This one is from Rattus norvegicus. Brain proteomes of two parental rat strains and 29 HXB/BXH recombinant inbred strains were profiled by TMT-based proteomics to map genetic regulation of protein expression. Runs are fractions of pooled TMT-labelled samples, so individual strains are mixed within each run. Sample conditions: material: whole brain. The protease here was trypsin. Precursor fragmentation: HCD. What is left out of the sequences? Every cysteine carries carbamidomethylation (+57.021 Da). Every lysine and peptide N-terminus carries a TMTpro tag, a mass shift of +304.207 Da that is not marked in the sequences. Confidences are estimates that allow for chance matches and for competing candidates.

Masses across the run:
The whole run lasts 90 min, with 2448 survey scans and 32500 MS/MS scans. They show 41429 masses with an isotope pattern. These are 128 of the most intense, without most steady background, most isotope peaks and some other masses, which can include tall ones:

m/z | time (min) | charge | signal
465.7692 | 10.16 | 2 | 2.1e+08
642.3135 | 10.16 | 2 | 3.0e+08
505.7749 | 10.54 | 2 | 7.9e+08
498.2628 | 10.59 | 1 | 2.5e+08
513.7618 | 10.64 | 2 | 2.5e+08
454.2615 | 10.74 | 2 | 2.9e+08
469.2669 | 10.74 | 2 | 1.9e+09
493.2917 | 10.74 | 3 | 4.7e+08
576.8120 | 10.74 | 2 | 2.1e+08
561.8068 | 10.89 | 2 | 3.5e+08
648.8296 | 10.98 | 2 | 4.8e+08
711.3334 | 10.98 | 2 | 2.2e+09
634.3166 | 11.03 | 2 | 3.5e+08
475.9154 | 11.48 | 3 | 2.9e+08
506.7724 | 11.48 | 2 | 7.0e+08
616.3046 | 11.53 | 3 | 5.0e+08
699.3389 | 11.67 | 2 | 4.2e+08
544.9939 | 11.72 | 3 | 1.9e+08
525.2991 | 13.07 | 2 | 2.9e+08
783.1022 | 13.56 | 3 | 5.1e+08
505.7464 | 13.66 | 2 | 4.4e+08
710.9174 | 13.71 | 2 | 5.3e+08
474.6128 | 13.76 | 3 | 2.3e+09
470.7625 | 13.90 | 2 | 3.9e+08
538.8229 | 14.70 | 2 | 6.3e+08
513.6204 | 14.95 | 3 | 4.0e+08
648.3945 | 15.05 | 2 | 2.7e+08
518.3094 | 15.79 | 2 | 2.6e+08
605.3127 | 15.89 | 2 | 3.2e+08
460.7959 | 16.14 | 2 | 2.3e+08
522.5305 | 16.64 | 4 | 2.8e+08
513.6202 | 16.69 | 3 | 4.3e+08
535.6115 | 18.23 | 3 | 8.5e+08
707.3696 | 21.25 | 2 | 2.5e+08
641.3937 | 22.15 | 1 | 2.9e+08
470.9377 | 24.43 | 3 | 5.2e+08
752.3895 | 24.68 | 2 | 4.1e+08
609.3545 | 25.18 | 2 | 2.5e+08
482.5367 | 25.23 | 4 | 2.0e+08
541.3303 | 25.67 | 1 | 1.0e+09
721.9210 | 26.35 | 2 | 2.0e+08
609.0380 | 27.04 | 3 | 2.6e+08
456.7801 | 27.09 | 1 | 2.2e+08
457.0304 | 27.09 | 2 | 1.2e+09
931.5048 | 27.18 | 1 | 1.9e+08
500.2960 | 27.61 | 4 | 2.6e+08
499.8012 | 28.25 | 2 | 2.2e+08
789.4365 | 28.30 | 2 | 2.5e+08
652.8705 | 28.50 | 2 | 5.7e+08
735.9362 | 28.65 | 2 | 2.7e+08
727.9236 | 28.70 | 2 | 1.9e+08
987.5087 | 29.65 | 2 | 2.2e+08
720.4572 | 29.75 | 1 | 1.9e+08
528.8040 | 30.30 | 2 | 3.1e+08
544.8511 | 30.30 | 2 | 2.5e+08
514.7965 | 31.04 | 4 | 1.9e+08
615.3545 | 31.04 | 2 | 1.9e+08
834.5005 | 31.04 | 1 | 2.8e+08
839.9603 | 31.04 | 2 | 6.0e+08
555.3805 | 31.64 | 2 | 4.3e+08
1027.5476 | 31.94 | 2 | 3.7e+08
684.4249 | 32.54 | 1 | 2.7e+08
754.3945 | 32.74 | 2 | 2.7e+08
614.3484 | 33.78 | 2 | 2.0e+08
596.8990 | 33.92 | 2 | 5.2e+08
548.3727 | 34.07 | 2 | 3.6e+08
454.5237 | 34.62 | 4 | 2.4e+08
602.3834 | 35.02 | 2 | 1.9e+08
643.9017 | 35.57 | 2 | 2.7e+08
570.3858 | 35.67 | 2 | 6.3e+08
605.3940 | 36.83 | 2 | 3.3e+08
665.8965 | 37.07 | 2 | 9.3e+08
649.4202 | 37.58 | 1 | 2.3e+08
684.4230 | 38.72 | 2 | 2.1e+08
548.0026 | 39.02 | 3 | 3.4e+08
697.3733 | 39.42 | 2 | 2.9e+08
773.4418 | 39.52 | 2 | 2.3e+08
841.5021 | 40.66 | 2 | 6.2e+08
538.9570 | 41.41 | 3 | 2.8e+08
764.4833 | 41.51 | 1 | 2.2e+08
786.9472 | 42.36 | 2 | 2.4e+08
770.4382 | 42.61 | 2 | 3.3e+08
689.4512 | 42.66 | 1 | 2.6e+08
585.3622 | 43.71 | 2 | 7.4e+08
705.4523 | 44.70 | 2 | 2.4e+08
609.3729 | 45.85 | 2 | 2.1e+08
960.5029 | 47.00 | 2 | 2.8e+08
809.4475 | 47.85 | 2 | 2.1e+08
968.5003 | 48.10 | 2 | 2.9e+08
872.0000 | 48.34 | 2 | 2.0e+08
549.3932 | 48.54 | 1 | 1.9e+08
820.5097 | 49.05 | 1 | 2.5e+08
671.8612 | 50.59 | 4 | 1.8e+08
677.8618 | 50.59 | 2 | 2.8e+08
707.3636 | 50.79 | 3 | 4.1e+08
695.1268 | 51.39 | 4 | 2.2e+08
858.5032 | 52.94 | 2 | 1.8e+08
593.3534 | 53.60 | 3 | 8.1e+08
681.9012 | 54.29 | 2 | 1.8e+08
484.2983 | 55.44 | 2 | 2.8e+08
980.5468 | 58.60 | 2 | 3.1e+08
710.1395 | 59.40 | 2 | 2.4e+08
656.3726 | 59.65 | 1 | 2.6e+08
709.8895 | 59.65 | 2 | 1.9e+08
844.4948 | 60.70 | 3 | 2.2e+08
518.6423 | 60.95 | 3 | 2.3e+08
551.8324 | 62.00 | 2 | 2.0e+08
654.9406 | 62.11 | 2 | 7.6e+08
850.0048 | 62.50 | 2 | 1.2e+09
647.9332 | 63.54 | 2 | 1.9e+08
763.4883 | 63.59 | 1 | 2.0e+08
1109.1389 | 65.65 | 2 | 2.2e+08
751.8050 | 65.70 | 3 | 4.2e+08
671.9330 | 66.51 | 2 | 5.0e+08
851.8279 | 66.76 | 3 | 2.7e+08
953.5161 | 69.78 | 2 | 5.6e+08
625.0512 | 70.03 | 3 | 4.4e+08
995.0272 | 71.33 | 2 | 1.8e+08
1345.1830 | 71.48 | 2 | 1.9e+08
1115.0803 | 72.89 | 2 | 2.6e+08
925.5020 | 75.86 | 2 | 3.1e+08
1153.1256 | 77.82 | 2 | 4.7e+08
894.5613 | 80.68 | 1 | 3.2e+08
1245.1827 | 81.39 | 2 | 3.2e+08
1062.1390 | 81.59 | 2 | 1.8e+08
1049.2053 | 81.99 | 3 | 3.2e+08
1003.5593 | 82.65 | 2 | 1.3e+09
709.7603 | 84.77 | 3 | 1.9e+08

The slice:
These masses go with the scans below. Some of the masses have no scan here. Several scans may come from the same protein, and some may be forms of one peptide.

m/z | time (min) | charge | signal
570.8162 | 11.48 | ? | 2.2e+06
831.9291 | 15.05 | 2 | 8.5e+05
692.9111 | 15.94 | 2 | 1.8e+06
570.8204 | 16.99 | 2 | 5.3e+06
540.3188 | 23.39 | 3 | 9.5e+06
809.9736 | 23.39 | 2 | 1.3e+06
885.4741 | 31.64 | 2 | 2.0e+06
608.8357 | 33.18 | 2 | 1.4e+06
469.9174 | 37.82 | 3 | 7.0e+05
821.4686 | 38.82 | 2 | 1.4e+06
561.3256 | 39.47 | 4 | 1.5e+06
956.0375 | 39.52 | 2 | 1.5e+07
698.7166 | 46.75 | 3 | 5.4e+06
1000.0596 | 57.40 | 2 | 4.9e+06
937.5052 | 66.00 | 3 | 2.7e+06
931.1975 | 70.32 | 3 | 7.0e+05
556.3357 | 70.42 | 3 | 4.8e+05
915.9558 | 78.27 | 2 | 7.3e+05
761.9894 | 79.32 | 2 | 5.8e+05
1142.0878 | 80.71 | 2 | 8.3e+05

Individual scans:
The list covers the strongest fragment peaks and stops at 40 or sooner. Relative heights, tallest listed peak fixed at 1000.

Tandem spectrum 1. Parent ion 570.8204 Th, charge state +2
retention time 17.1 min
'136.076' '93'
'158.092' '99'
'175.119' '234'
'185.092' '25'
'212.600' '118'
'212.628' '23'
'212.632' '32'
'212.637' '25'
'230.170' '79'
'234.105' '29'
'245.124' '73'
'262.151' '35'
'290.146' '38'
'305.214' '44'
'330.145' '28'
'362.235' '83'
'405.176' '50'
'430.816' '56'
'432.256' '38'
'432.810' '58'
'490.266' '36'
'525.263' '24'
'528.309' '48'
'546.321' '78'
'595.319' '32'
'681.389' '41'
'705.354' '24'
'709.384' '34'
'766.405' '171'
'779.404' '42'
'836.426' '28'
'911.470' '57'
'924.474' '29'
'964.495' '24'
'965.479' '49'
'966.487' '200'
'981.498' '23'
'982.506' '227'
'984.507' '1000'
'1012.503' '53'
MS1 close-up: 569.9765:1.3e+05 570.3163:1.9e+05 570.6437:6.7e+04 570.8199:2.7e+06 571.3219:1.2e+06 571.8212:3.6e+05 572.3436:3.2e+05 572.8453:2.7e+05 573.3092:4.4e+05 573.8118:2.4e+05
Candidates:
1. GPSYGLSR: 99%
Protein: Transgelin-3 (Tagln3, P37805) (or a close relative)
Assignments:
'136.076' '93' [imm Y]
'158.092' '99' [y1-NH3]
'175.119' '234' [y1]
'185.092' '25' [unknown]
'212.600' '118' [unknown]
'212.628' '23' [unknown]
'212.632' '32' [unknown]
'212.637' '25' [unknown]
'230.170' '79' [unknown]
'234.105' '29' [unknown]
'245.124' '73' [y2-NH3]
'262.151' '35' [y2]
'290.146' '38' [unknown]
'305.214' '44' [tag ion]
'330.145' '28' [unknown]
'362.235' '83' [b1]
'405.176' '50' [int PSYG]
'430.816' '56' [unknown]
'432.256' '38' [y4]
'432.810' '58' [unknown]
'490.266' '36' [unknown]
'525.263' '24' [unknown]
'528.309' '48' [b3-H2O]
'546.321' '78' [b3]
'595.319' '32' [y5]
'681.389' '41' [a4]
'705.354' '24' [unknown]
'709.384' '34' [b4]
'766.405' '171' [b5]
'779.404' '42' [y7]
'836.426' '28' [unknown]
'911.470' '57' [unknown]
'924.474' '29' [unknown]
'964.495' '24' [unknown]
'965.479' '49' [unknown]
'966.487' '200' [unknown]
'981.498' '23' [unknown]
'982.506' '227' [unknown]
'984.507' '1000' [unknown]
'1012.503' '53' [unknown]

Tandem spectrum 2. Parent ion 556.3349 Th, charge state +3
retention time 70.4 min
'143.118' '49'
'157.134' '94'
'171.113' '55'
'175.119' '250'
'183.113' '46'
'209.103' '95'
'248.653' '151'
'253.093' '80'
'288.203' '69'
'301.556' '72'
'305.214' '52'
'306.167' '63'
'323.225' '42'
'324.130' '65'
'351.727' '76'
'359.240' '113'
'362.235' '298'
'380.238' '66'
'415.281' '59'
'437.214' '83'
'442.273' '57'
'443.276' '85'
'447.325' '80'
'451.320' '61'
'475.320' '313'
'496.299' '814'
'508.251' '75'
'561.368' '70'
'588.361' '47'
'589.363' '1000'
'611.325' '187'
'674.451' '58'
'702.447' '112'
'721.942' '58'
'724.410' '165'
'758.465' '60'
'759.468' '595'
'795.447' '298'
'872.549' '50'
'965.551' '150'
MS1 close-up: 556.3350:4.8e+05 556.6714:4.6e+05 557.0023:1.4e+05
Candidates:
1. GLNLGLALDHALR: 99%
Protein: Collagen alpha-3(VI) chain (Col6a3, A0A8I6AHL9)
Assignments:
'143.118' '49' [int LG-CO]
'157.134' '94' [unknown]
'171.113' '55' [int LG]
'175.119' '250' [y1]
'183.113' '46' [unknown]
'209.103' '95' [int HA]
'248.653' '151' [y4^2+]
'253.093' '80' [int DH]
'288.203' '69' [y2]
'301.556' '72' [unknown]
'305.214' '52' [tag ion]
'306.167' '63' [y5^2+]
'323.225' '42' [unknown]
'324.130' '65' [int DHA]
'351.727' '76' [unknown]
'359.240' '113' [y3]
'362.235' '298' [b1]
'380.238' '66' [unknown]
'415.281' '59' [unknown]
'437.214' '83' [int ALDH]
'442.273' '57' [unknown]
'443.276' '85' [unknown]
'447.325' '80' [a2]
'451.320' '61' [unknown]
'475.320' '313' [b2]
'496.299' '814' [y4]
'508.251' '75' [unknown]
'561.368' '70' [a3]
'588.361' '47' [unknown]
'589.363' '1000' [b3]
'611.325' '187' [y5]
'674.451' '58' [a4]
'702.447' '112' [b4]
'721.942' '58' [unknown]
'724.410' '165' [y6]
'758.465' '60' [unknown]
'759.468' '595' [b5]
'795.447' '298' [y7]
'872.549' '50' [b6]
'965.551' '150' [y9]

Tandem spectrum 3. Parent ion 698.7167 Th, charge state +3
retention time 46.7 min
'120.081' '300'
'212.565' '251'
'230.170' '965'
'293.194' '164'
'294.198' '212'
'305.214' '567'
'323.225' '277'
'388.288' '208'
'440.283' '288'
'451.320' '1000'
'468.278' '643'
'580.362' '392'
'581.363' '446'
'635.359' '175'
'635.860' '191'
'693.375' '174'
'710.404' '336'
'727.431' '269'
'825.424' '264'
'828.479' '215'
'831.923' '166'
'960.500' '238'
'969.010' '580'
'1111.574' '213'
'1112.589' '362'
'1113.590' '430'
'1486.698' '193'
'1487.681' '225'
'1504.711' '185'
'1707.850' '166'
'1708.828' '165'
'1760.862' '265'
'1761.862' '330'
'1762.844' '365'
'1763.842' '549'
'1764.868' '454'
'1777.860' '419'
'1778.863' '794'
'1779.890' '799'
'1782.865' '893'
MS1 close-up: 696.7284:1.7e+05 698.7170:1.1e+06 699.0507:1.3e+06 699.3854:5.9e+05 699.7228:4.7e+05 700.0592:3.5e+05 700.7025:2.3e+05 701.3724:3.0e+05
Candidates:
1. YLEDRGEVTFEK: 99%
Protein: Beta-adrenergic receptor kinase 1 (Grk2, P26817)
Assignments:
'120.081' '300' [imm F]
'212.565' '251' [unknown]
'230.170' '965' [unknown]
'293.194' '164' [unknown]
'294.198' '212' [unknown]
'305.214' '567' [tag ion]
'323.225' '277' [unknown]
'388.288' '208' [unknown]
'440.283' '288' [a1]
'451.320' '1000' [y1]
'468.278' '643' [b1]
'580.362' '392' [y2]
'581.363' '446' [b2]
'635.359' '175' [y8^2+]
'635.860' '191' [y8^2+ iso1]
'693.375' '174' [unknown]
'710.404' '336' [b3]
'727.431' '269' [y3]
'825.424' '264' [b4]
'828.479' '215' [y4]
'831.923' '166' [unknown]
'960.500' '238' [unknown]
'969.010' '580' [unknown]
'1111.574' '213' [unknown]
'1112.589' '362' [unknown]
'1113.590' '430' [unknown]
'1486.698' '193' [unknown]
'1487.681' '225' [unknown]
'1504.711' '185' [unknown]
'1707.850' '166' [unknown]
'1708.828' '165' [unknown]
'1760.862' '265' [unknown]
'1761.862' '330' [unknown]
'1762.844' '365' [unknown]
'1763.842' '549' [unknown]
'1764.868' '454' [unknown]
'1777.860' '419' [unknown]
'1778.863' '794' [unknown]
'1779.890' '799' [unknown]
'1782.865' '893' [unknown]

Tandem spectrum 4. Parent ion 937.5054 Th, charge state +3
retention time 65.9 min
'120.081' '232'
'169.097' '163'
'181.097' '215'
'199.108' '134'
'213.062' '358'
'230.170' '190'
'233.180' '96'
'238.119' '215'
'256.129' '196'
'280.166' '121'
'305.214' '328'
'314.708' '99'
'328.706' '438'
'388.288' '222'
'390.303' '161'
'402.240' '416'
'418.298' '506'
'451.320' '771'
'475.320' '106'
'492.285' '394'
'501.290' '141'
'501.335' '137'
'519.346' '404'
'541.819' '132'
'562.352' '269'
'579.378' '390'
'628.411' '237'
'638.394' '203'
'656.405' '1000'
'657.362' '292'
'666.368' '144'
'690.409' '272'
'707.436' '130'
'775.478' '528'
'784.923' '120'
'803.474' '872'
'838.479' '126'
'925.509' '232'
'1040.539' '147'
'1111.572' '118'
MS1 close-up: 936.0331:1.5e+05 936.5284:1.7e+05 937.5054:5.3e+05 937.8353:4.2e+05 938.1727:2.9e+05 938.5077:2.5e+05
Candidates:
1. LTHFPTVSGSPASLADSMQQK: 99%
Protein: MCTS family member 2 (Hm13, A0A8I6A6G8)
Assignments:
'120.081' '232' [imm F]
'169.097' '163' [int PA]
'181.097' '215' [int PT-H2O]
'199.108' '134' [int PT]
'213.062' '358' [unknown]
'230.170' '190' [unknown]
'233.180' '96' [unknown]
'238.119' '215' [int SPA-H2O]
'256.129' '196' [int SPA]
'280.166' '121' [unknown]
'305.214' '328' [tag ion]
'314.708' '99' [unknown]
'328.706' '438' [b3^2+]
'388.288' '222' [unknown]
'390.303' '161' [a1]
'402.240' '416' [b4^2+]
'418.298' '506' [b1]
'451.320' '771' [y1]
'475.320' '106' [unknown]
'492.285' '394' [b6-H2O^2+]
'501.290' '141' [b6^2+]
'501.335' '137' [b2-H2O]
'519.346' '404' [b2]
'541.819' '132' [b7-H2O^2+]
'562.352' '269' [y2-NH3]
'579.378' '390' [y2]
'628.411' '237' [a3]
'638.394' '203' [b3-H2O]
'656.405' '1000' [b3]
'657.362' '292' [b10-H2O^2+]
'666.368' '144' [b10^2+]
'690.409' '272' [y3-NH3]
'707.436' '130' [y3]
'775.478' '528' [a4]
'784.923' '120' [b13-H2O^2+]
'803.474' '872' [b4]
'838.479' '126' [y4]
'925.509' '232' [y5]
'1040.539' '147' [y6]
'1111.572' '118' [y7]

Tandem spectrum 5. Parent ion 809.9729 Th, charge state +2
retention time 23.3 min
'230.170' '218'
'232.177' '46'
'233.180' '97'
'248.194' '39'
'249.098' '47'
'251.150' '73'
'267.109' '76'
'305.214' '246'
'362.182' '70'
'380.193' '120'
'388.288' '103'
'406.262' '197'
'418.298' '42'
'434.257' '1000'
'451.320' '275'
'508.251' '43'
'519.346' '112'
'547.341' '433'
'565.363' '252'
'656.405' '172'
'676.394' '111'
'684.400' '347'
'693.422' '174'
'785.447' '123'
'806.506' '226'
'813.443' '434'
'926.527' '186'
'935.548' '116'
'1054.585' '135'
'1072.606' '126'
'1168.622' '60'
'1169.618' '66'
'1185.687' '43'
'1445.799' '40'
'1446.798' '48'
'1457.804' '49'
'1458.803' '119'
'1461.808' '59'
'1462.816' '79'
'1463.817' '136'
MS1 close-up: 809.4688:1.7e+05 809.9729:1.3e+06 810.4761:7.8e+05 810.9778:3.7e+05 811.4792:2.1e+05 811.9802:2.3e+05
Candidates:
1. EIHELQNK: 99%
Protein: Afadin (Afdn, O35889)
Assignments:
'230.170' '218' [unknown]
'232.177' '46' [unknown]
'233.180' '97' [unknown]
'248.194' '39' [unknown]
'249.098' '47' [int HE-H2O]
'251.150' '73' [int IH]
'267.109' '76' [int HE]
'305.214' '246' [tag ion]
'362.182' '70' [int IHE-H2O]
'380.193' '120' [int IHE]
'388.288' '103' [unknown]
'406.262' '197' [a1]
'418.298' '42' [unknown]
'434.257' '1000' [b1]
'451.320' '275' [y1]
'508.251' '43' [int HELQ]
'519.346' '112' [a2]
'547.341' '433' [b2]
'565.363' '252' [y2]
'656.405' '172' [a3]
'676.394' '111' [y3-NH3]
'684.400' '347' [b3]
'693.422' '174' [y3]
'785.447' '123' [a4]
'806.506' '226' [y4]
'813.443' '434' [b4]
'926.527' '186' [b5]
'935.548' '116' [y5]
'1054.585' '135' [b6]
'1072.606' '126' [y6]
'1168.622' '60' [b7]
'1169.618' '66' [b7 iso1]
'1185.687' '43' [y7]
'1445.799' '40' [unknown]
'1446.798' '48' [unknown]
'1457.804' '49' [unknown]
'1458.803' '119' [unknown]
'1461.808' '59' [unknown]
'1462.816' '79' [unknown]
'1463.817' '136' [unknown]

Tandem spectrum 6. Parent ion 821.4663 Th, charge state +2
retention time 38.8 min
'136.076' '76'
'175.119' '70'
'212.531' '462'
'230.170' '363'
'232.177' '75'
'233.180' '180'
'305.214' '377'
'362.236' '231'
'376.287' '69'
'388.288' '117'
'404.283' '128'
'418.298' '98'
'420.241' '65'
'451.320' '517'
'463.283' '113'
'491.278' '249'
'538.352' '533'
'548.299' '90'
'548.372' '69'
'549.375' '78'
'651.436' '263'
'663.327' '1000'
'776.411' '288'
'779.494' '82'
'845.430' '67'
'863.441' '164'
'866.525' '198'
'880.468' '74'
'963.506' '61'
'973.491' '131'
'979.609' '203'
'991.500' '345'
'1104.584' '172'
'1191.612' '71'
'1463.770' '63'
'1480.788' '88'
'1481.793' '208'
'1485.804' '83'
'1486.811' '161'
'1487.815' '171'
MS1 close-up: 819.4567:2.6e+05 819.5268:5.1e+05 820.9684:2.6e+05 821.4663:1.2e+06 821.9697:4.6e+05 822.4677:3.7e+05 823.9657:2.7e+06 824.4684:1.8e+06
Candidates:
1. GEGDLSQLSK: 99%
Protein: Spliceosome-associated protein CWC15 homolog (Cwc15, Q5BJP2)
Assignments:
'136.076' '76' [unknown]
'175.119' '70' [unknown]
'212.531' '462' [unknown]
'230.170' '363' [unknown]
'232.177' '75' [unknown]
'233.180' '180' [unknown]
'305.214' '377' [tag ion]
'362.236' '231' [b1]
'376.287' '69' [unknown]
'388.288' '117' [unknown]
'404.283' '128' [unknown]
'418.298' '98' [unknown]
'420.241' '65' [unknown]
'451.320' '517' [y1]
'463.283' '113' [a2]
'491.278' '249' [b2]
'538.352' '533' [y2]
'548.299' '90' [b3]
'548.372' '69' [unknown]
'549.375' '78' [unknown]
'651.436' '263' [y3]
'663.327' '1000' [b4]
'776.411' '288' [b5]
'779.494' '82' [y4]
'845.430' '67' [b6-H2O]
'863.441' '164' [b6]
'866.525' '198' [y5]
'880.468' '74' [unknown]
'963.506' '61' [a7]
'973.491' '131' [b7-H2O]
'979.609' '203' [y6]
'991.500' '345' [b7]
'1104.584' '172' [b8]
'1191.612' '71' [b9]
'1463.770' '63' [unknown]
'1480.788' '88' [unknown]
'1481.793' '208' [unknown]
'1485.804' '83' [unknown]
'1486.811' '161' [unknown]
'1487.815' '171' [unknown]

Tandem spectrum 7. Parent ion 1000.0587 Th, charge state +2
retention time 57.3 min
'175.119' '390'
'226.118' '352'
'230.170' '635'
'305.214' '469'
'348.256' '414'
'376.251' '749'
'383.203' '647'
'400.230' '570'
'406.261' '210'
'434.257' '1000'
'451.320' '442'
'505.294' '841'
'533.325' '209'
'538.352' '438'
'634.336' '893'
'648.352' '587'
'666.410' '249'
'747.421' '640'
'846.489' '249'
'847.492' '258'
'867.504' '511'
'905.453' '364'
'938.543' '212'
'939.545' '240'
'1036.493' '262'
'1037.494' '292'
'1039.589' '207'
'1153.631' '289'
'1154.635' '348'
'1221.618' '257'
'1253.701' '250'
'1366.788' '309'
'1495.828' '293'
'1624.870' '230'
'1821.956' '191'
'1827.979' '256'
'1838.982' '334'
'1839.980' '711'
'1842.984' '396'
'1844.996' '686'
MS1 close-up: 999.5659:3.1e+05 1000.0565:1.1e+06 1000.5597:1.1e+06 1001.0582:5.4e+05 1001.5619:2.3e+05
Candidates:
1. AEELVNTAPLTGVPQR: 99%
Protein: Transmembrane protein 132A (Tmem132a, Q80WF4)
Assignments:
'175.119' '390' [y1]
'226.118' '352' [int PQ]
'230.170' '635' [unknown]
'305.214' '469' [tag ion]
'348.256' '414' [a1]
'376.251' '749' [b1]
'383.203' '647' [y3-NH3]
'400.230' '570' [y3]
'406.261' '210' [unknown]
'434.257' '1000' [y8^2+]
'451.320' '442' [unknown]
'505.294' '841' [b2]
'533.325' '209' [unknown]
'538.352' '438' [unknown]
'634.336' '893' [b3]
'648.352' '587' [unknown]
'666.410' '249' [unknown]
'747.421' '640' [b4]
'846.489' '249' [b5]
'847.492' '258' [b5 iso1]
'867.504' '511' [y8]
'905.453' '364' [unknown]
'938.543' '212' [y9]
'939.545' '240' [y9 iso1]
'1036.493' '262' [unknown]
'1037.494' '292' [unknown]
'1039.589' '207' [y10]
'1153.631' '289' [y11]
'1154.635' '348' [y11 iso1]
'1221.618' '257' [unknown]
'1253.701' '250' [unknown]
'1366.788' '309' [unknown]
'1495.828' '293' [unknown]
'1624.870' '230' [unknown]
'1821.956' '191' [unknown]
'1827.979' '256' [unknown]
'1838.982' '334' [unknown]
'1839.980' '711' [unknown]
'1842.984' '396' [unknown]
'1844.996' '686' [unknown]

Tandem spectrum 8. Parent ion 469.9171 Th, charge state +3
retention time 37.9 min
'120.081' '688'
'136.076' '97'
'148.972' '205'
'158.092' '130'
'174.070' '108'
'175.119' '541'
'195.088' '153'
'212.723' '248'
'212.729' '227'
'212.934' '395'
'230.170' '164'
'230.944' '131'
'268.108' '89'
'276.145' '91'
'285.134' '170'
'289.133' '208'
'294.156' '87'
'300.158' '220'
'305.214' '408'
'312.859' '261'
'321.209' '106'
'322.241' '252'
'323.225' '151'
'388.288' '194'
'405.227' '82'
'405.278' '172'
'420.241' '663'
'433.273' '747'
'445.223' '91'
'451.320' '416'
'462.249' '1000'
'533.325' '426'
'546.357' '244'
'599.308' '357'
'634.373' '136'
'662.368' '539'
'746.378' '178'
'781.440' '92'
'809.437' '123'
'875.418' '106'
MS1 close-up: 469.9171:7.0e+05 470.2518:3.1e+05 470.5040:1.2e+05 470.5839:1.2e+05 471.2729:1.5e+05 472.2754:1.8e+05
Candidates:
1. DLEFHGVMR: 99%
Protein: Afadin (Afdn, O35889)
Assignments:
'120.081' '688' [imm F]
'136.076' '97' [unknown]
'148.972' '205' [unknown]
'158.092' '130' [y1-NH3]
'174.070' '108' [unknown]
'175.119' '541' [y1]
'195.088' '153' [int HG]
'212.723' '248' [unknown]
'212.729' '227' [unknown]
'212.934' '395' [unknown]
'230.170' '164' [unknown]
'230.944' '131' [unknown]
'268.108' '89' [unknown]
'276.145' '91' [unknown]
'285.134' '170' [int FH]
'289.133' '208' [y2-NH3]
'294.156' '87' [int HGV]
'300.158' '220' [y5^2+]
'305.214' '408' [tag ion]
'312.859' '261' [unknown]
'321.209' '106' [unknown]
'322.241' '252' [unknown]
'323.225' '151' [unknown]
'388.288' '194' [unknown]
'405.227' '82' [y3]
'405.278' '172' [unknown]
'420.241' '663' [b1]
'433.273' '747' [unknown]
'445.223' '91' [y4-NH3]
'451.320' '416' [unknown]
'462.249' '1000' [y4]
'533.325' '426' [b2]
'546.357' '244' [unknown]
'599.308' '357' [y5]
'634.373' '136' [a3]
'662.368' '539' [b3]
'746.378' '178' [y6]
'781.440' '92' [a4]
'809.437' '123' [b4]
'875.418' '106' [y7]

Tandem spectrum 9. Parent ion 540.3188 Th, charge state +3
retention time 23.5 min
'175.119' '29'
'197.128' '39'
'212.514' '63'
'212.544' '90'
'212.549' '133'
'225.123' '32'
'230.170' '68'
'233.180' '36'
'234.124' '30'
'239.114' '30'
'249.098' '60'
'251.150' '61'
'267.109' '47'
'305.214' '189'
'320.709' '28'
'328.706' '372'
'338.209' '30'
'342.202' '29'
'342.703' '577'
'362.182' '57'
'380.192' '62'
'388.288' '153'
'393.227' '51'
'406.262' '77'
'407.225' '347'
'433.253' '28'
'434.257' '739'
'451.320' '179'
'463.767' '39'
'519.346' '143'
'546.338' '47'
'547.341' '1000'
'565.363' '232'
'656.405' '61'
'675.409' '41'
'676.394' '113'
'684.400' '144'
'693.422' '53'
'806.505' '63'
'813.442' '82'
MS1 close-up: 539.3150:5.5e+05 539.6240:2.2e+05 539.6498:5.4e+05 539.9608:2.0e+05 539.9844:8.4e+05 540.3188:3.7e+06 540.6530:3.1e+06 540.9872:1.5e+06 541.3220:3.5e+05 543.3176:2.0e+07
Same neutral mass as scan 5, in a different charge state and at about the same time. The peaks in common include scan 5's b1, b2, b3, b4, y1, y2, y3 and y4.
Candidates:
1. EIHELQNK: 99%
Protein: Afadin (Afdn, O35889)
Assignments:
'175.119' '29' [unknown]
'197.128' '39' [unknown]
'212.514' '63' [unknown]
'212.544' '90' [unknown]
'212.549' '133' [unknown]
'225.123' '32' [unknown]
'230.170' '68' [unknown]
'233.180' '36' [unknown]
'234.124' '30' [unknown]
'239.114' '30' [int HE-CO]
'249.098' '60' [int HE-H2O]
'251.150' '61' [int IH]
'267.109' '47' [int HE]
'305.214' '189' [tag ion]
'320.709' '28' [unknown]
'328.706' '372' [unknown]
'338.209' '30' [unknown]
'342.202' '29' [unknown]
'342.703' '577' [b3^2+]
'362.182' '57' [int IHE-H2O]
'380.192' '62' [int IHE]
'388.288' '153' [unknown]
'393.227' '51' [unknown]
'406.262' '77' [a1]
'407.225' '347' [b4^2+]
'433.253' '28' [unknown]
'434.257' '739' [b1]
'451.320' '179' [y1]
'463.767' '39' [b5^2+]
'519.346' '143' [a2]
'546.338' '47' [unknown]
'547.341' '1000' [b2]
'565.363' '232' [y2]
'656.405' '61' [a3]
'675.409' '41' [y3-H2O]
'676.394' '113' [y3-NH3]
'684.400' '144' [b3]
'693.422' '53' [y3]
'806.505' '63' [y4]
'813.442' '82' [b4]

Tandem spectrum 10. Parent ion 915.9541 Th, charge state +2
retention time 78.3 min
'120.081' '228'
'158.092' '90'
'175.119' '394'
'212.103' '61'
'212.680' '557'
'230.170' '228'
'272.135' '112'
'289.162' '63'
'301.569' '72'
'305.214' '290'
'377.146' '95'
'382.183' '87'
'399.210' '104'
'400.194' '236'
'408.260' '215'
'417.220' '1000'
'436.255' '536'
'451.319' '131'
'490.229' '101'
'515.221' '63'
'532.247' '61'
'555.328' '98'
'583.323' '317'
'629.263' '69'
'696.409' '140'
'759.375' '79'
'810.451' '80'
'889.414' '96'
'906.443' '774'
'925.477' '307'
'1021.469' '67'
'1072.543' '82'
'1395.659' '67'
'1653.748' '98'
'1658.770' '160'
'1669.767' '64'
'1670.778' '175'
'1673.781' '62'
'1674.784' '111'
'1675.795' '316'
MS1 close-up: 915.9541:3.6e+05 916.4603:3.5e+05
Candidates:
1. MFLNDFLNDQNR: 90%
Protein: Hydroxymethylglutaryl-CoA synthase, cytoplasmic (Hmgcs1, P17425)
Assignments:
'120.081' '228' [imm F]
'158.092' '90' [y1-NH3]
'175.119' '394' [y1]
'212.103' '61' [unknown]
'212.680' '557' [unknown]
'230.170' '228' [unknown]
'272.135' '112' [y2-NH3]
'289.162' '63' [y2]
'301.569' '72' [unknown]
'305.214' '290' [tag ion]
'377.146' '95' [int NDF]
'382.183' '87' [unknown]
'399.210' '104' [y3-H2O]
'400.194' '236' [y3-NH3]
'408.260' '215' [a1]
'417.220' '1000' [y3]
'436.255' '536' [b1]
'451.319' '131' [unknown]
'490.229' '101' [int FLND]
'515.221' '63' [y4-NH3]
'532.247' '61' [y4]
'555.328' '98' [a2]
'583.323' '317' [b2]
'629.263' '69' [y5-NH3]
'696.409' '140' [b3]
'759.375' '79' [y6]
'810.451' '80' [b4]
'889.414' '96' [y7-NH3]
'906.443' '774' [y7]
'925.477' '307' [b5]
'1021.469' '67' [y8]
'1072.543' '82' [b6]
'1395.659' '67' [y11]
'1653.748' '98' [unknown]
'1658.770' '160' [unknown]
'1669.767' '64' [unknown]
'1670.778' '175' [unknown]
'1673.781' '62' [unknown]
'1674.784' '111' [unknown]
'1675.795' '316' [unknown]

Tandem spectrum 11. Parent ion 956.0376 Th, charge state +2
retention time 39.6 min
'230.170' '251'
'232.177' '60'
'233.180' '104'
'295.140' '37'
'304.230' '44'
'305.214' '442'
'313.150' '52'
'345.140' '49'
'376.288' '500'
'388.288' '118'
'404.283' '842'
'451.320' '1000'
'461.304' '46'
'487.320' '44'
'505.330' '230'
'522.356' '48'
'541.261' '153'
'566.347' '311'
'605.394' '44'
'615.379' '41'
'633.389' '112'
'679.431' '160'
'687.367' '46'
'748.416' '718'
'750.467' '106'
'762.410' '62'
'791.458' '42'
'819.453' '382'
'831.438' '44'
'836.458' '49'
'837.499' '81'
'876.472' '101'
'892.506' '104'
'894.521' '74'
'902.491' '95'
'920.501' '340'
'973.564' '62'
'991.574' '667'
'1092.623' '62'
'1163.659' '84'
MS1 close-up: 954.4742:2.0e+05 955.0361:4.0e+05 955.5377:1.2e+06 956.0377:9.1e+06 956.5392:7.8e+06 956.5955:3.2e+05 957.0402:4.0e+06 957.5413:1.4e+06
Candidates:
1. VTQDATPGSALDK: 99%
Protein: Hydroxymethylglutaryl-CoA synthase, cytoplasmic (Hmgcs1, P17425)
Assignments:
'230.170' '251' [unknown]
'232.177' '60' [unknown]
'233.180' '104' [unknown]
'295.140' '37' [unknown]
'304.230' '44' [unknown]
'305.214' '442' [tag ion]
'313.150' '52' [int PGSA]
'345.140' '49' [int TQD]
'376.288' '500' [a1]
'388.288' '118' [unknown]
'404.283' '842' [b1]
'451.320' '1000' [y1]
'461.304' '46' [unknown]
'487.320' '44' [b2-H2O]
'505.330' '230' [b2]
'522.356' '48' [unknown]
'541.261' '153' [int PGSALD]
'566.347' '311' [y2]
'605.394' '44' [a3]
'615.379' '41' [b3-H2O]
'633.389' '112' [b3]
'679.431' '160' [y3]
'687.367' '46' [unknown]
'748.416' '718' [b4]
'750.467' '106' [y4]
'762.410' '62' [unknown]
'791.458' '42' [a5]
'819.453' '382' [b5]
'831.438' '44' [unknown]
'836.458' '49' [unknown]
'837.499' '81' [y5]
'876.472' '101' [unknown]
'892.506' '104' [a6]
'894.521' '74' [y6]
'902.491' '95' [b6-H2O]
'920.501' '340' [b6]
'973.564' '62' [y7-H2O]
'991.574' '667' [y7]
'1092.623' '62' [y8]
'1163.659' '84' [y9]

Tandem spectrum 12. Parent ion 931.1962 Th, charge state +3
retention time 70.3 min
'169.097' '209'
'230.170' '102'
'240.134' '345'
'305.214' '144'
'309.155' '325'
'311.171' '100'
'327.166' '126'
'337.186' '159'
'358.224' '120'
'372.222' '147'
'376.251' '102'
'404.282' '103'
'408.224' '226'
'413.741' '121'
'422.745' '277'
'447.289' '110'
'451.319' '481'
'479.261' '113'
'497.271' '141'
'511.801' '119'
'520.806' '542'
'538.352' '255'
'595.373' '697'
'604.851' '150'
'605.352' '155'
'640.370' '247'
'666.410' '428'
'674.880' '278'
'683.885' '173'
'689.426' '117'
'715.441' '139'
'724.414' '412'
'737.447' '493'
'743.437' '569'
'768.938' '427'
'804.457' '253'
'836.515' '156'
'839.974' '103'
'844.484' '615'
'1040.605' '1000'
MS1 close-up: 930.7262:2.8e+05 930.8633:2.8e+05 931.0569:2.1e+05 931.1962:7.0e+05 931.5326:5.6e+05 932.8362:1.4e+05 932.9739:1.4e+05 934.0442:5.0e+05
Candidates:
1. AAAM[Oxidation]AATPVPAASVAAAAAAVAAGSK: 90%
Protein: Guanylate cyclase soluble subunit alpha-2 (Gucy1a2, Q9WVI4)
Assignments:
'169.097' '209' [unknown]
'230.170' '102' [unknown]
'240.134' '345' [int PAA]
'305.214' '144' [tag ion]
'309.155' '325' [unknown]
'311.171' '100' [unknown]
'327.166' '126' [int PAAS]
'337.186' '159' [unknown]
'358.224' '120' [unknown]
'372.222' '147' [unknown]
'376.251' '102' [b1]
'404.282' '103' [unknown]
'408.224' '226' [unknown]
'413.741' '121' [unknown]
'422.745' '277' [unknown]
'447.289' '110' [b2]
'451.319' '481' [y1]
'479.261' '113' [unknown]
'497.271' '141' [int PAASVA]
'511.801' '119' [unknown]
'520.806' '542' [unknown]
'538.352' '255' [y2]
'595.373' '697' [y3]
'604.851' '150' [unknown]
'605.352' '155' [unknown]
'640.370' '247' [unknown]
'666.410' '428' [y4]
'674.880' '278' [unknown]
'683.885' '173' [unknown]
'689.426' '117' [unknown]
'715.441' '139' [unknown]
'724.414' '412' [unknown]
'737.447' '493' [y5]
'743.437' '569' [b6-CH4SO]
'768.938' '427' [unknown]
'804.457' '253' [unknown]
'836.515' '156' [y6]
'839.974' '103' [unknown]
'844.484' '615' [y17^2+]
'1040.605' '1000' [b9-CH4SO]

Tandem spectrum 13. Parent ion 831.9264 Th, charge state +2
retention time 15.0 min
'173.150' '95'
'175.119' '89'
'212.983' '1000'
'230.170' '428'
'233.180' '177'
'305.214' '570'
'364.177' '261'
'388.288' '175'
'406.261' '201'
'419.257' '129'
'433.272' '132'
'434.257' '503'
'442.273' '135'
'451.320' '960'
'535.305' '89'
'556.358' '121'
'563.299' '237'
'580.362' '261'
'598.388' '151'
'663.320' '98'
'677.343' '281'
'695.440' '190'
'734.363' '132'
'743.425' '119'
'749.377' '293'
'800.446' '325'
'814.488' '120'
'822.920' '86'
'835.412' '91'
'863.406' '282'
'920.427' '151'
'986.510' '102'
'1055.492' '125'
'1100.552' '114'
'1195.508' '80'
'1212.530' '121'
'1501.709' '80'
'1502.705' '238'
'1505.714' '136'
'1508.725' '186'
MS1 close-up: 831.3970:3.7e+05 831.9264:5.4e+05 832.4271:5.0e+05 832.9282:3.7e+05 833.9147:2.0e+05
Candidates:
1. EENGEGYEK: 99%
Protein: Guanine nucleotide exchange factor DBS (Mcf2l, Q63406)
Assignments:
'173.150' '95' [unknown]
'175.119' '89' [unknown]
'212.983' '1000' [unknown]
'230.170' '428' [unknown]
'233.180' '177' [unknown]
'305.214' '570' [tag ion]
'364.177' '261' [unknown]
'388.288' '175' [unknown]
'406.261' '201' [a1]
'419.257' '129' [unknown]
'433.272' '132' [unknown]
'434.257' '503' [b1]
'442.273' '135' [unknown]
'451.320' '960' [y1]
'535.305' '89' [a2]
'556.358' '121' [unknown]
'563.299' '237' [b2]
'580.362' '261' [y2]
'598.388' '151' [unknown]
'663.320' '98' [unknown]
'677.343' '281' [b3]
'695.440' '190' [unknown]
'734.363' '132' [b4]
'743.425' '119' [y3]
'749.377' '293' [unknown]
'800.446' '325' [y4]
'814.488' '120' [unknown]
'822.920' '86' [parent-H2O^2+]
'835.412' '91' [a5]
'863.406' '282' [b5]
'920.427' '151' [b6]
'986.510' '102' [y6]
'1055.492' '125' [unknown]
'1100.552' '114' [y7]
'1195.508' '80' [b8-NH3]
'1212.530' '121' [b8]
'1501.709' '80' [unknown]
'1502.705' '238' [unknown]
'1505.714' '136' [unknown]
'1508.725' '186' [unknown]

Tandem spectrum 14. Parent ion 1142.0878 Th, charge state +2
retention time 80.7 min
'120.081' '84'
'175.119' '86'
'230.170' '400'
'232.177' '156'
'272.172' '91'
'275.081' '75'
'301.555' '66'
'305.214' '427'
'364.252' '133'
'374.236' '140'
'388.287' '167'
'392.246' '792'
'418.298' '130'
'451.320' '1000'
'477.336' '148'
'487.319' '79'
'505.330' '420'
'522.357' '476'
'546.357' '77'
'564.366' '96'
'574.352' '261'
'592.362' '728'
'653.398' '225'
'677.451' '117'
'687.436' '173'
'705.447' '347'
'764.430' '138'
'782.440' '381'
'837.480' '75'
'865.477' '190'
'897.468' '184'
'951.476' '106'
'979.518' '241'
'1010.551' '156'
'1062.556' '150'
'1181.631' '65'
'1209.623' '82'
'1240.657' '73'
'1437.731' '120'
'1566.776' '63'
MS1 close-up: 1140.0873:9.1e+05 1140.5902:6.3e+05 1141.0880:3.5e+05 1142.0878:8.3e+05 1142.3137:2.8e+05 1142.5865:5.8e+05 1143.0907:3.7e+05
Candidates:
1. SLSLCNM[Oxidation]FLDEMAK: 99%
Protein: Nck-associated protein 1 (Nckap1, P55161)
Assignments:
'120.081' '84' [imm F]
'175.119' '86' [unknown]
'230.170' '400' [unknown]
'232.177' '156' [unknown]
'272.172' '91' [unknown]
'275.081' '75' [int CN]
'301.555' '66' [unknown]
'305.214' '427' [tag ion]
'364.252' '133' [a1]
'374.236' '140' [unknown]
'388.287' '167' [unknown]
'392.246' '792' [b1]
'418.298' '130' [unknown]
'451.320' '1000' [y1]
'477.336' '148' [a2]
'487.319' '79' [b2-H2O]
'505.330' '420' [b2]
'522.357' '476' [y2]
'546.357' '77' [unknown]
'564.366' '96' [a3]
'574.352' '261' [b3-H2O]
'592.362' '728' [b3]
'653.398' '225' [y3]
'677.451' '117' [a4]
'687.436' '173' [b4-H2O]
'705.447' '347' [b4]
'764.430' '138' [y4-H2O]
'782.440' '381' [y4]
'837.480' '75' [a5]
'865.477' '190' [b5]
'897.468' '184' [y5]
'951.476' '106' [unknown]
'979.518' '241' [b6]
'1010.551' '156' [y6]
'1062.556' '150' [b7-CH4SO]
'1181.631' '65' [unknown]
'1209.623' '82' [b8-CH4SO]
'1240.657' '73' [y8-CH4SO]
'1437.731' '120' [b10-CH4SO]
'1566.776' '63' [b11-CH4SO]

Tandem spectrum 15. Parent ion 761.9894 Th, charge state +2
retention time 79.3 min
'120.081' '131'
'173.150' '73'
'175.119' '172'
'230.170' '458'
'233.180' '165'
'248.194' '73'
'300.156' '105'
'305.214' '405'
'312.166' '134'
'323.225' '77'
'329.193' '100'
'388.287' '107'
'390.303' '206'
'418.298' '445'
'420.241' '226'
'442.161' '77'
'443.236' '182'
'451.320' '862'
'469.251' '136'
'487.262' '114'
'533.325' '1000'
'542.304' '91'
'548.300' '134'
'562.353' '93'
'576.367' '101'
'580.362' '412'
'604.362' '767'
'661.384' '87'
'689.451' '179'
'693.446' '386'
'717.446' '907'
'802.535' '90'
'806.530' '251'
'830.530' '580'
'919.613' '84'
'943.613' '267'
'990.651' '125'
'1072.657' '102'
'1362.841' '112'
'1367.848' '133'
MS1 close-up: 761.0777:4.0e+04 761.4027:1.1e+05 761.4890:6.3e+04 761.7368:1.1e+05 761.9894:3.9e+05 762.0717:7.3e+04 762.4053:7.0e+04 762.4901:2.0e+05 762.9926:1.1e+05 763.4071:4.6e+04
Candidates:
1. LDALLLEK: 99%
Protein: GRIP and coiled-coil domain-containing protein 2 (Gcc2, D3ZZL9)
Assignments:
'120.081' '131' [unknown]
'173.150' '73' [unknown]
'175.119' '172' [unknown]
'230.170' '458' [unknown]
'233.180' '165' [unknown]
'248.194' '73' [unknown]
'300.156' '105' [int DAL]
'305.214' '405' [tag ion]
'312.166' '134' [unknown]
'323.225' '77' [unknown]
'329.193' '100' [unknown]
'388.287' '107' [unknown]
'390.303' '206' [a1]
'418.298' '445' [b1]
'420.241' '226' [unknown]
'442.161' '77' [unknown]
'443.236' '182' [unknown]
'451.320' '862' [y1]
'469.251' '136' [unknown]
'487.262' '114' [unknown]
'533.325' '1000' [b2]
'542.304' '91' [unknown]
'548.300' '134' [unknown]
'562.353' '93' [y2-H2O]
'576.367' '101' [a3]
'580.362' '412' [y2]
'604.362' '767' [b3]
'661.384' '87' [unknown]
'689.451' '179' [a4]
'693.446' '386' [y3]
'717.446' '907' [b4]
'802.535' '90' [a5]
'806.530' '251' [y4]
'830.530' '580' [b5]
'919.613' '84' [y5]
'943.613' '267' [b6]
'990.651' '125' [y6]
'1072.657' '102' [b7]
'1362.841' '112' [unknown]
'1367.848' '133' [unknown]

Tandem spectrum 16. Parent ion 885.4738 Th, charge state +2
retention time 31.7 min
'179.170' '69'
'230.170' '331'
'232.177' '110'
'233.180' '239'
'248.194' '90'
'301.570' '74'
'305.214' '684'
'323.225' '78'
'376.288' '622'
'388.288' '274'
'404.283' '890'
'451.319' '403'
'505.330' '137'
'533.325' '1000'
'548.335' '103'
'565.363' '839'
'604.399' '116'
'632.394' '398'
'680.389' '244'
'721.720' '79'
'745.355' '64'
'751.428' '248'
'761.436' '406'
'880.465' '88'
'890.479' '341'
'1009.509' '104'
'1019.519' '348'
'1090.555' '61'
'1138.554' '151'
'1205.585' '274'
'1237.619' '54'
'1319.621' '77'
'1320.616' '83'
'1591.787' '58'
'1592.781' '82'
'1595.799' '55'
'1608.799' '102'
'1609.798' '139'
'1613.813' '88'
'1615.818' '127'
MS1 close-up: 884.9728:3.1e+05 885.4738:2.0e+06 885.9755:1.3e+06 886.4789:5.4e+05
Candidates:
1. VEVEEEADNK: 99%
Protein: High mobility group nucleosome-binding domain-containing protein 5 (Hmgn5, B4F777)
Assignments:
'179.170' '69' [unknown]
'230.170' '331' [unknown]
'232.177' '110' [unknown]
'233.180' '239' [unknown]
'248.194' '90' [unknown]
'301.570' '74' [unknown]
'305.214' '684' [tag ion]
'323.225' '78' [unknown]
'376.288' '622' [a1]
'388.288' '274' [unknown]
'404.283' '890' [b1]
'451.319' '403' [y1]
'505.330' '137' [a2]
'533.325' '1000' [b2]
'548.335' '103' [y2-NH3]
'565.363' '839' [y2]
'604.399' '116' [a3]
'632.394' '398' [b3]
'680.389' '244' [y3]
'721.720' '79' [unknown]
'745.355' '64' [unknown]
'751.428' '248' [y4]
'761.436' '406' [b4]
'880.465' '88' [y5]
'890.479' '341' [b5]
'1009.509' '104' [y6]
'1019.519' '348' [b6]
'1090.555' '61' [b7]
'1138.554' '151' [y7]
'1205.585' '274' [b8]
'1237.619' '54' [y8]
'1319.621' '77' [b9]
'1320.616' '83' [b9 iso1]
'1591.787' '58' [unknown]
'1592.781' '82' [unknown]
'1595.799' '55' [unknown]
'1608.799' '102' [unknown]
'1609.798' '139' [unknown]
'1613.813' '88' [unknown]
'1615.818' '127' [unknown]

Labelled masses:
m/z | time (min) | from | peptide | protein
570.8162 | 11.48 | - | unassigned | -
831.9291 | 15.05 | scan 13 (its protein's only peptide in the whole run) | EENGEGYEK | Mcf2l (rests on one peptide)
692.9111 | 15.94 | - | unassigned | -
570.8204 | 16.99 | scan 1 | GPSYGLSR | Tagln3 (or a close relative)
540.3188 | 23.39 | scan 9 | EIHELQNK | Afdn
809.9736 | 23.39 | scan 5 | EIHELQNK | Afdn
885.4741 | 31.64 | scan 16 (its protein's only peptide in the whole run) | VEVEEEADNK | Hmgn5 (rests on one peptide)
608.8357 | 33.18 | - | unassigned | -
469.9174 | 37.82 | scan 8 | DLEFHGVMR | Afdn
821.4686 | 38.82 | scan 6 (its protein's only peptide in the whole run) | GEGDLSQLSK | Cwc15 (rests on one peptide)
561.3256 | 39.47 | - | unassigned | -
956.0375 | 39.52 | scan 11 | VTQDATPGSALDK | Hmgcs1
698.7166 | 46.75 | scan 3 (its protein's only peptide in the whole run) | YLEDRGEVTFEK | Grk2 (rests on one peptide)
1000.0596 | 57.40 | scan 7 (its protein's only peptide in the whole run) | AEELVNTAPLTGVPQR | Tmem132a (rests on one peptide)
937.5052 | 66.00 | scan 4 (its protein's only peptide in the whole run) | LTHFPTVSGSPASLADSMQQK | Hm13 (rests on one peptide)
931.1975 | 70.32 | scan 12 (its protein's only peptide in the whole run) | AAAM[Oxidation]AATPVPAASVAAAAAAVAAGSK | Gucy1a2 (rests on one peptide)
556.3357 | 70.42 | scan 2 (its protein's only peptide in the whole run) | GLNLGLALDHALR | Col6a3 (rests on one peptide)
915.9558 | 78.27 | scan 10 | MFLNDFLNDQNR | Hmgcs1
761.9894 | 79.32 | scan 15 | LDALLLEK | Gcc2
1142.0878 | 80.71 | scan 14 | SLSLCNM[Oxidation]FLDEMAK | Nckap1

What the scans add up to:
- Scans 5, 8 and 9: 2 peptides of Afadin (Afdn, O35889). These scans cover residues 36-44 and 1544-1551 of its 1829 residues.
- Scans 10 and 11: 2 peptides of Hydroxymethylglutaryl-CoA synthase, cytoplasmic (Hmgcs1, P17425). These scans cover residues 278-289 and 388-400 of its 520 residues.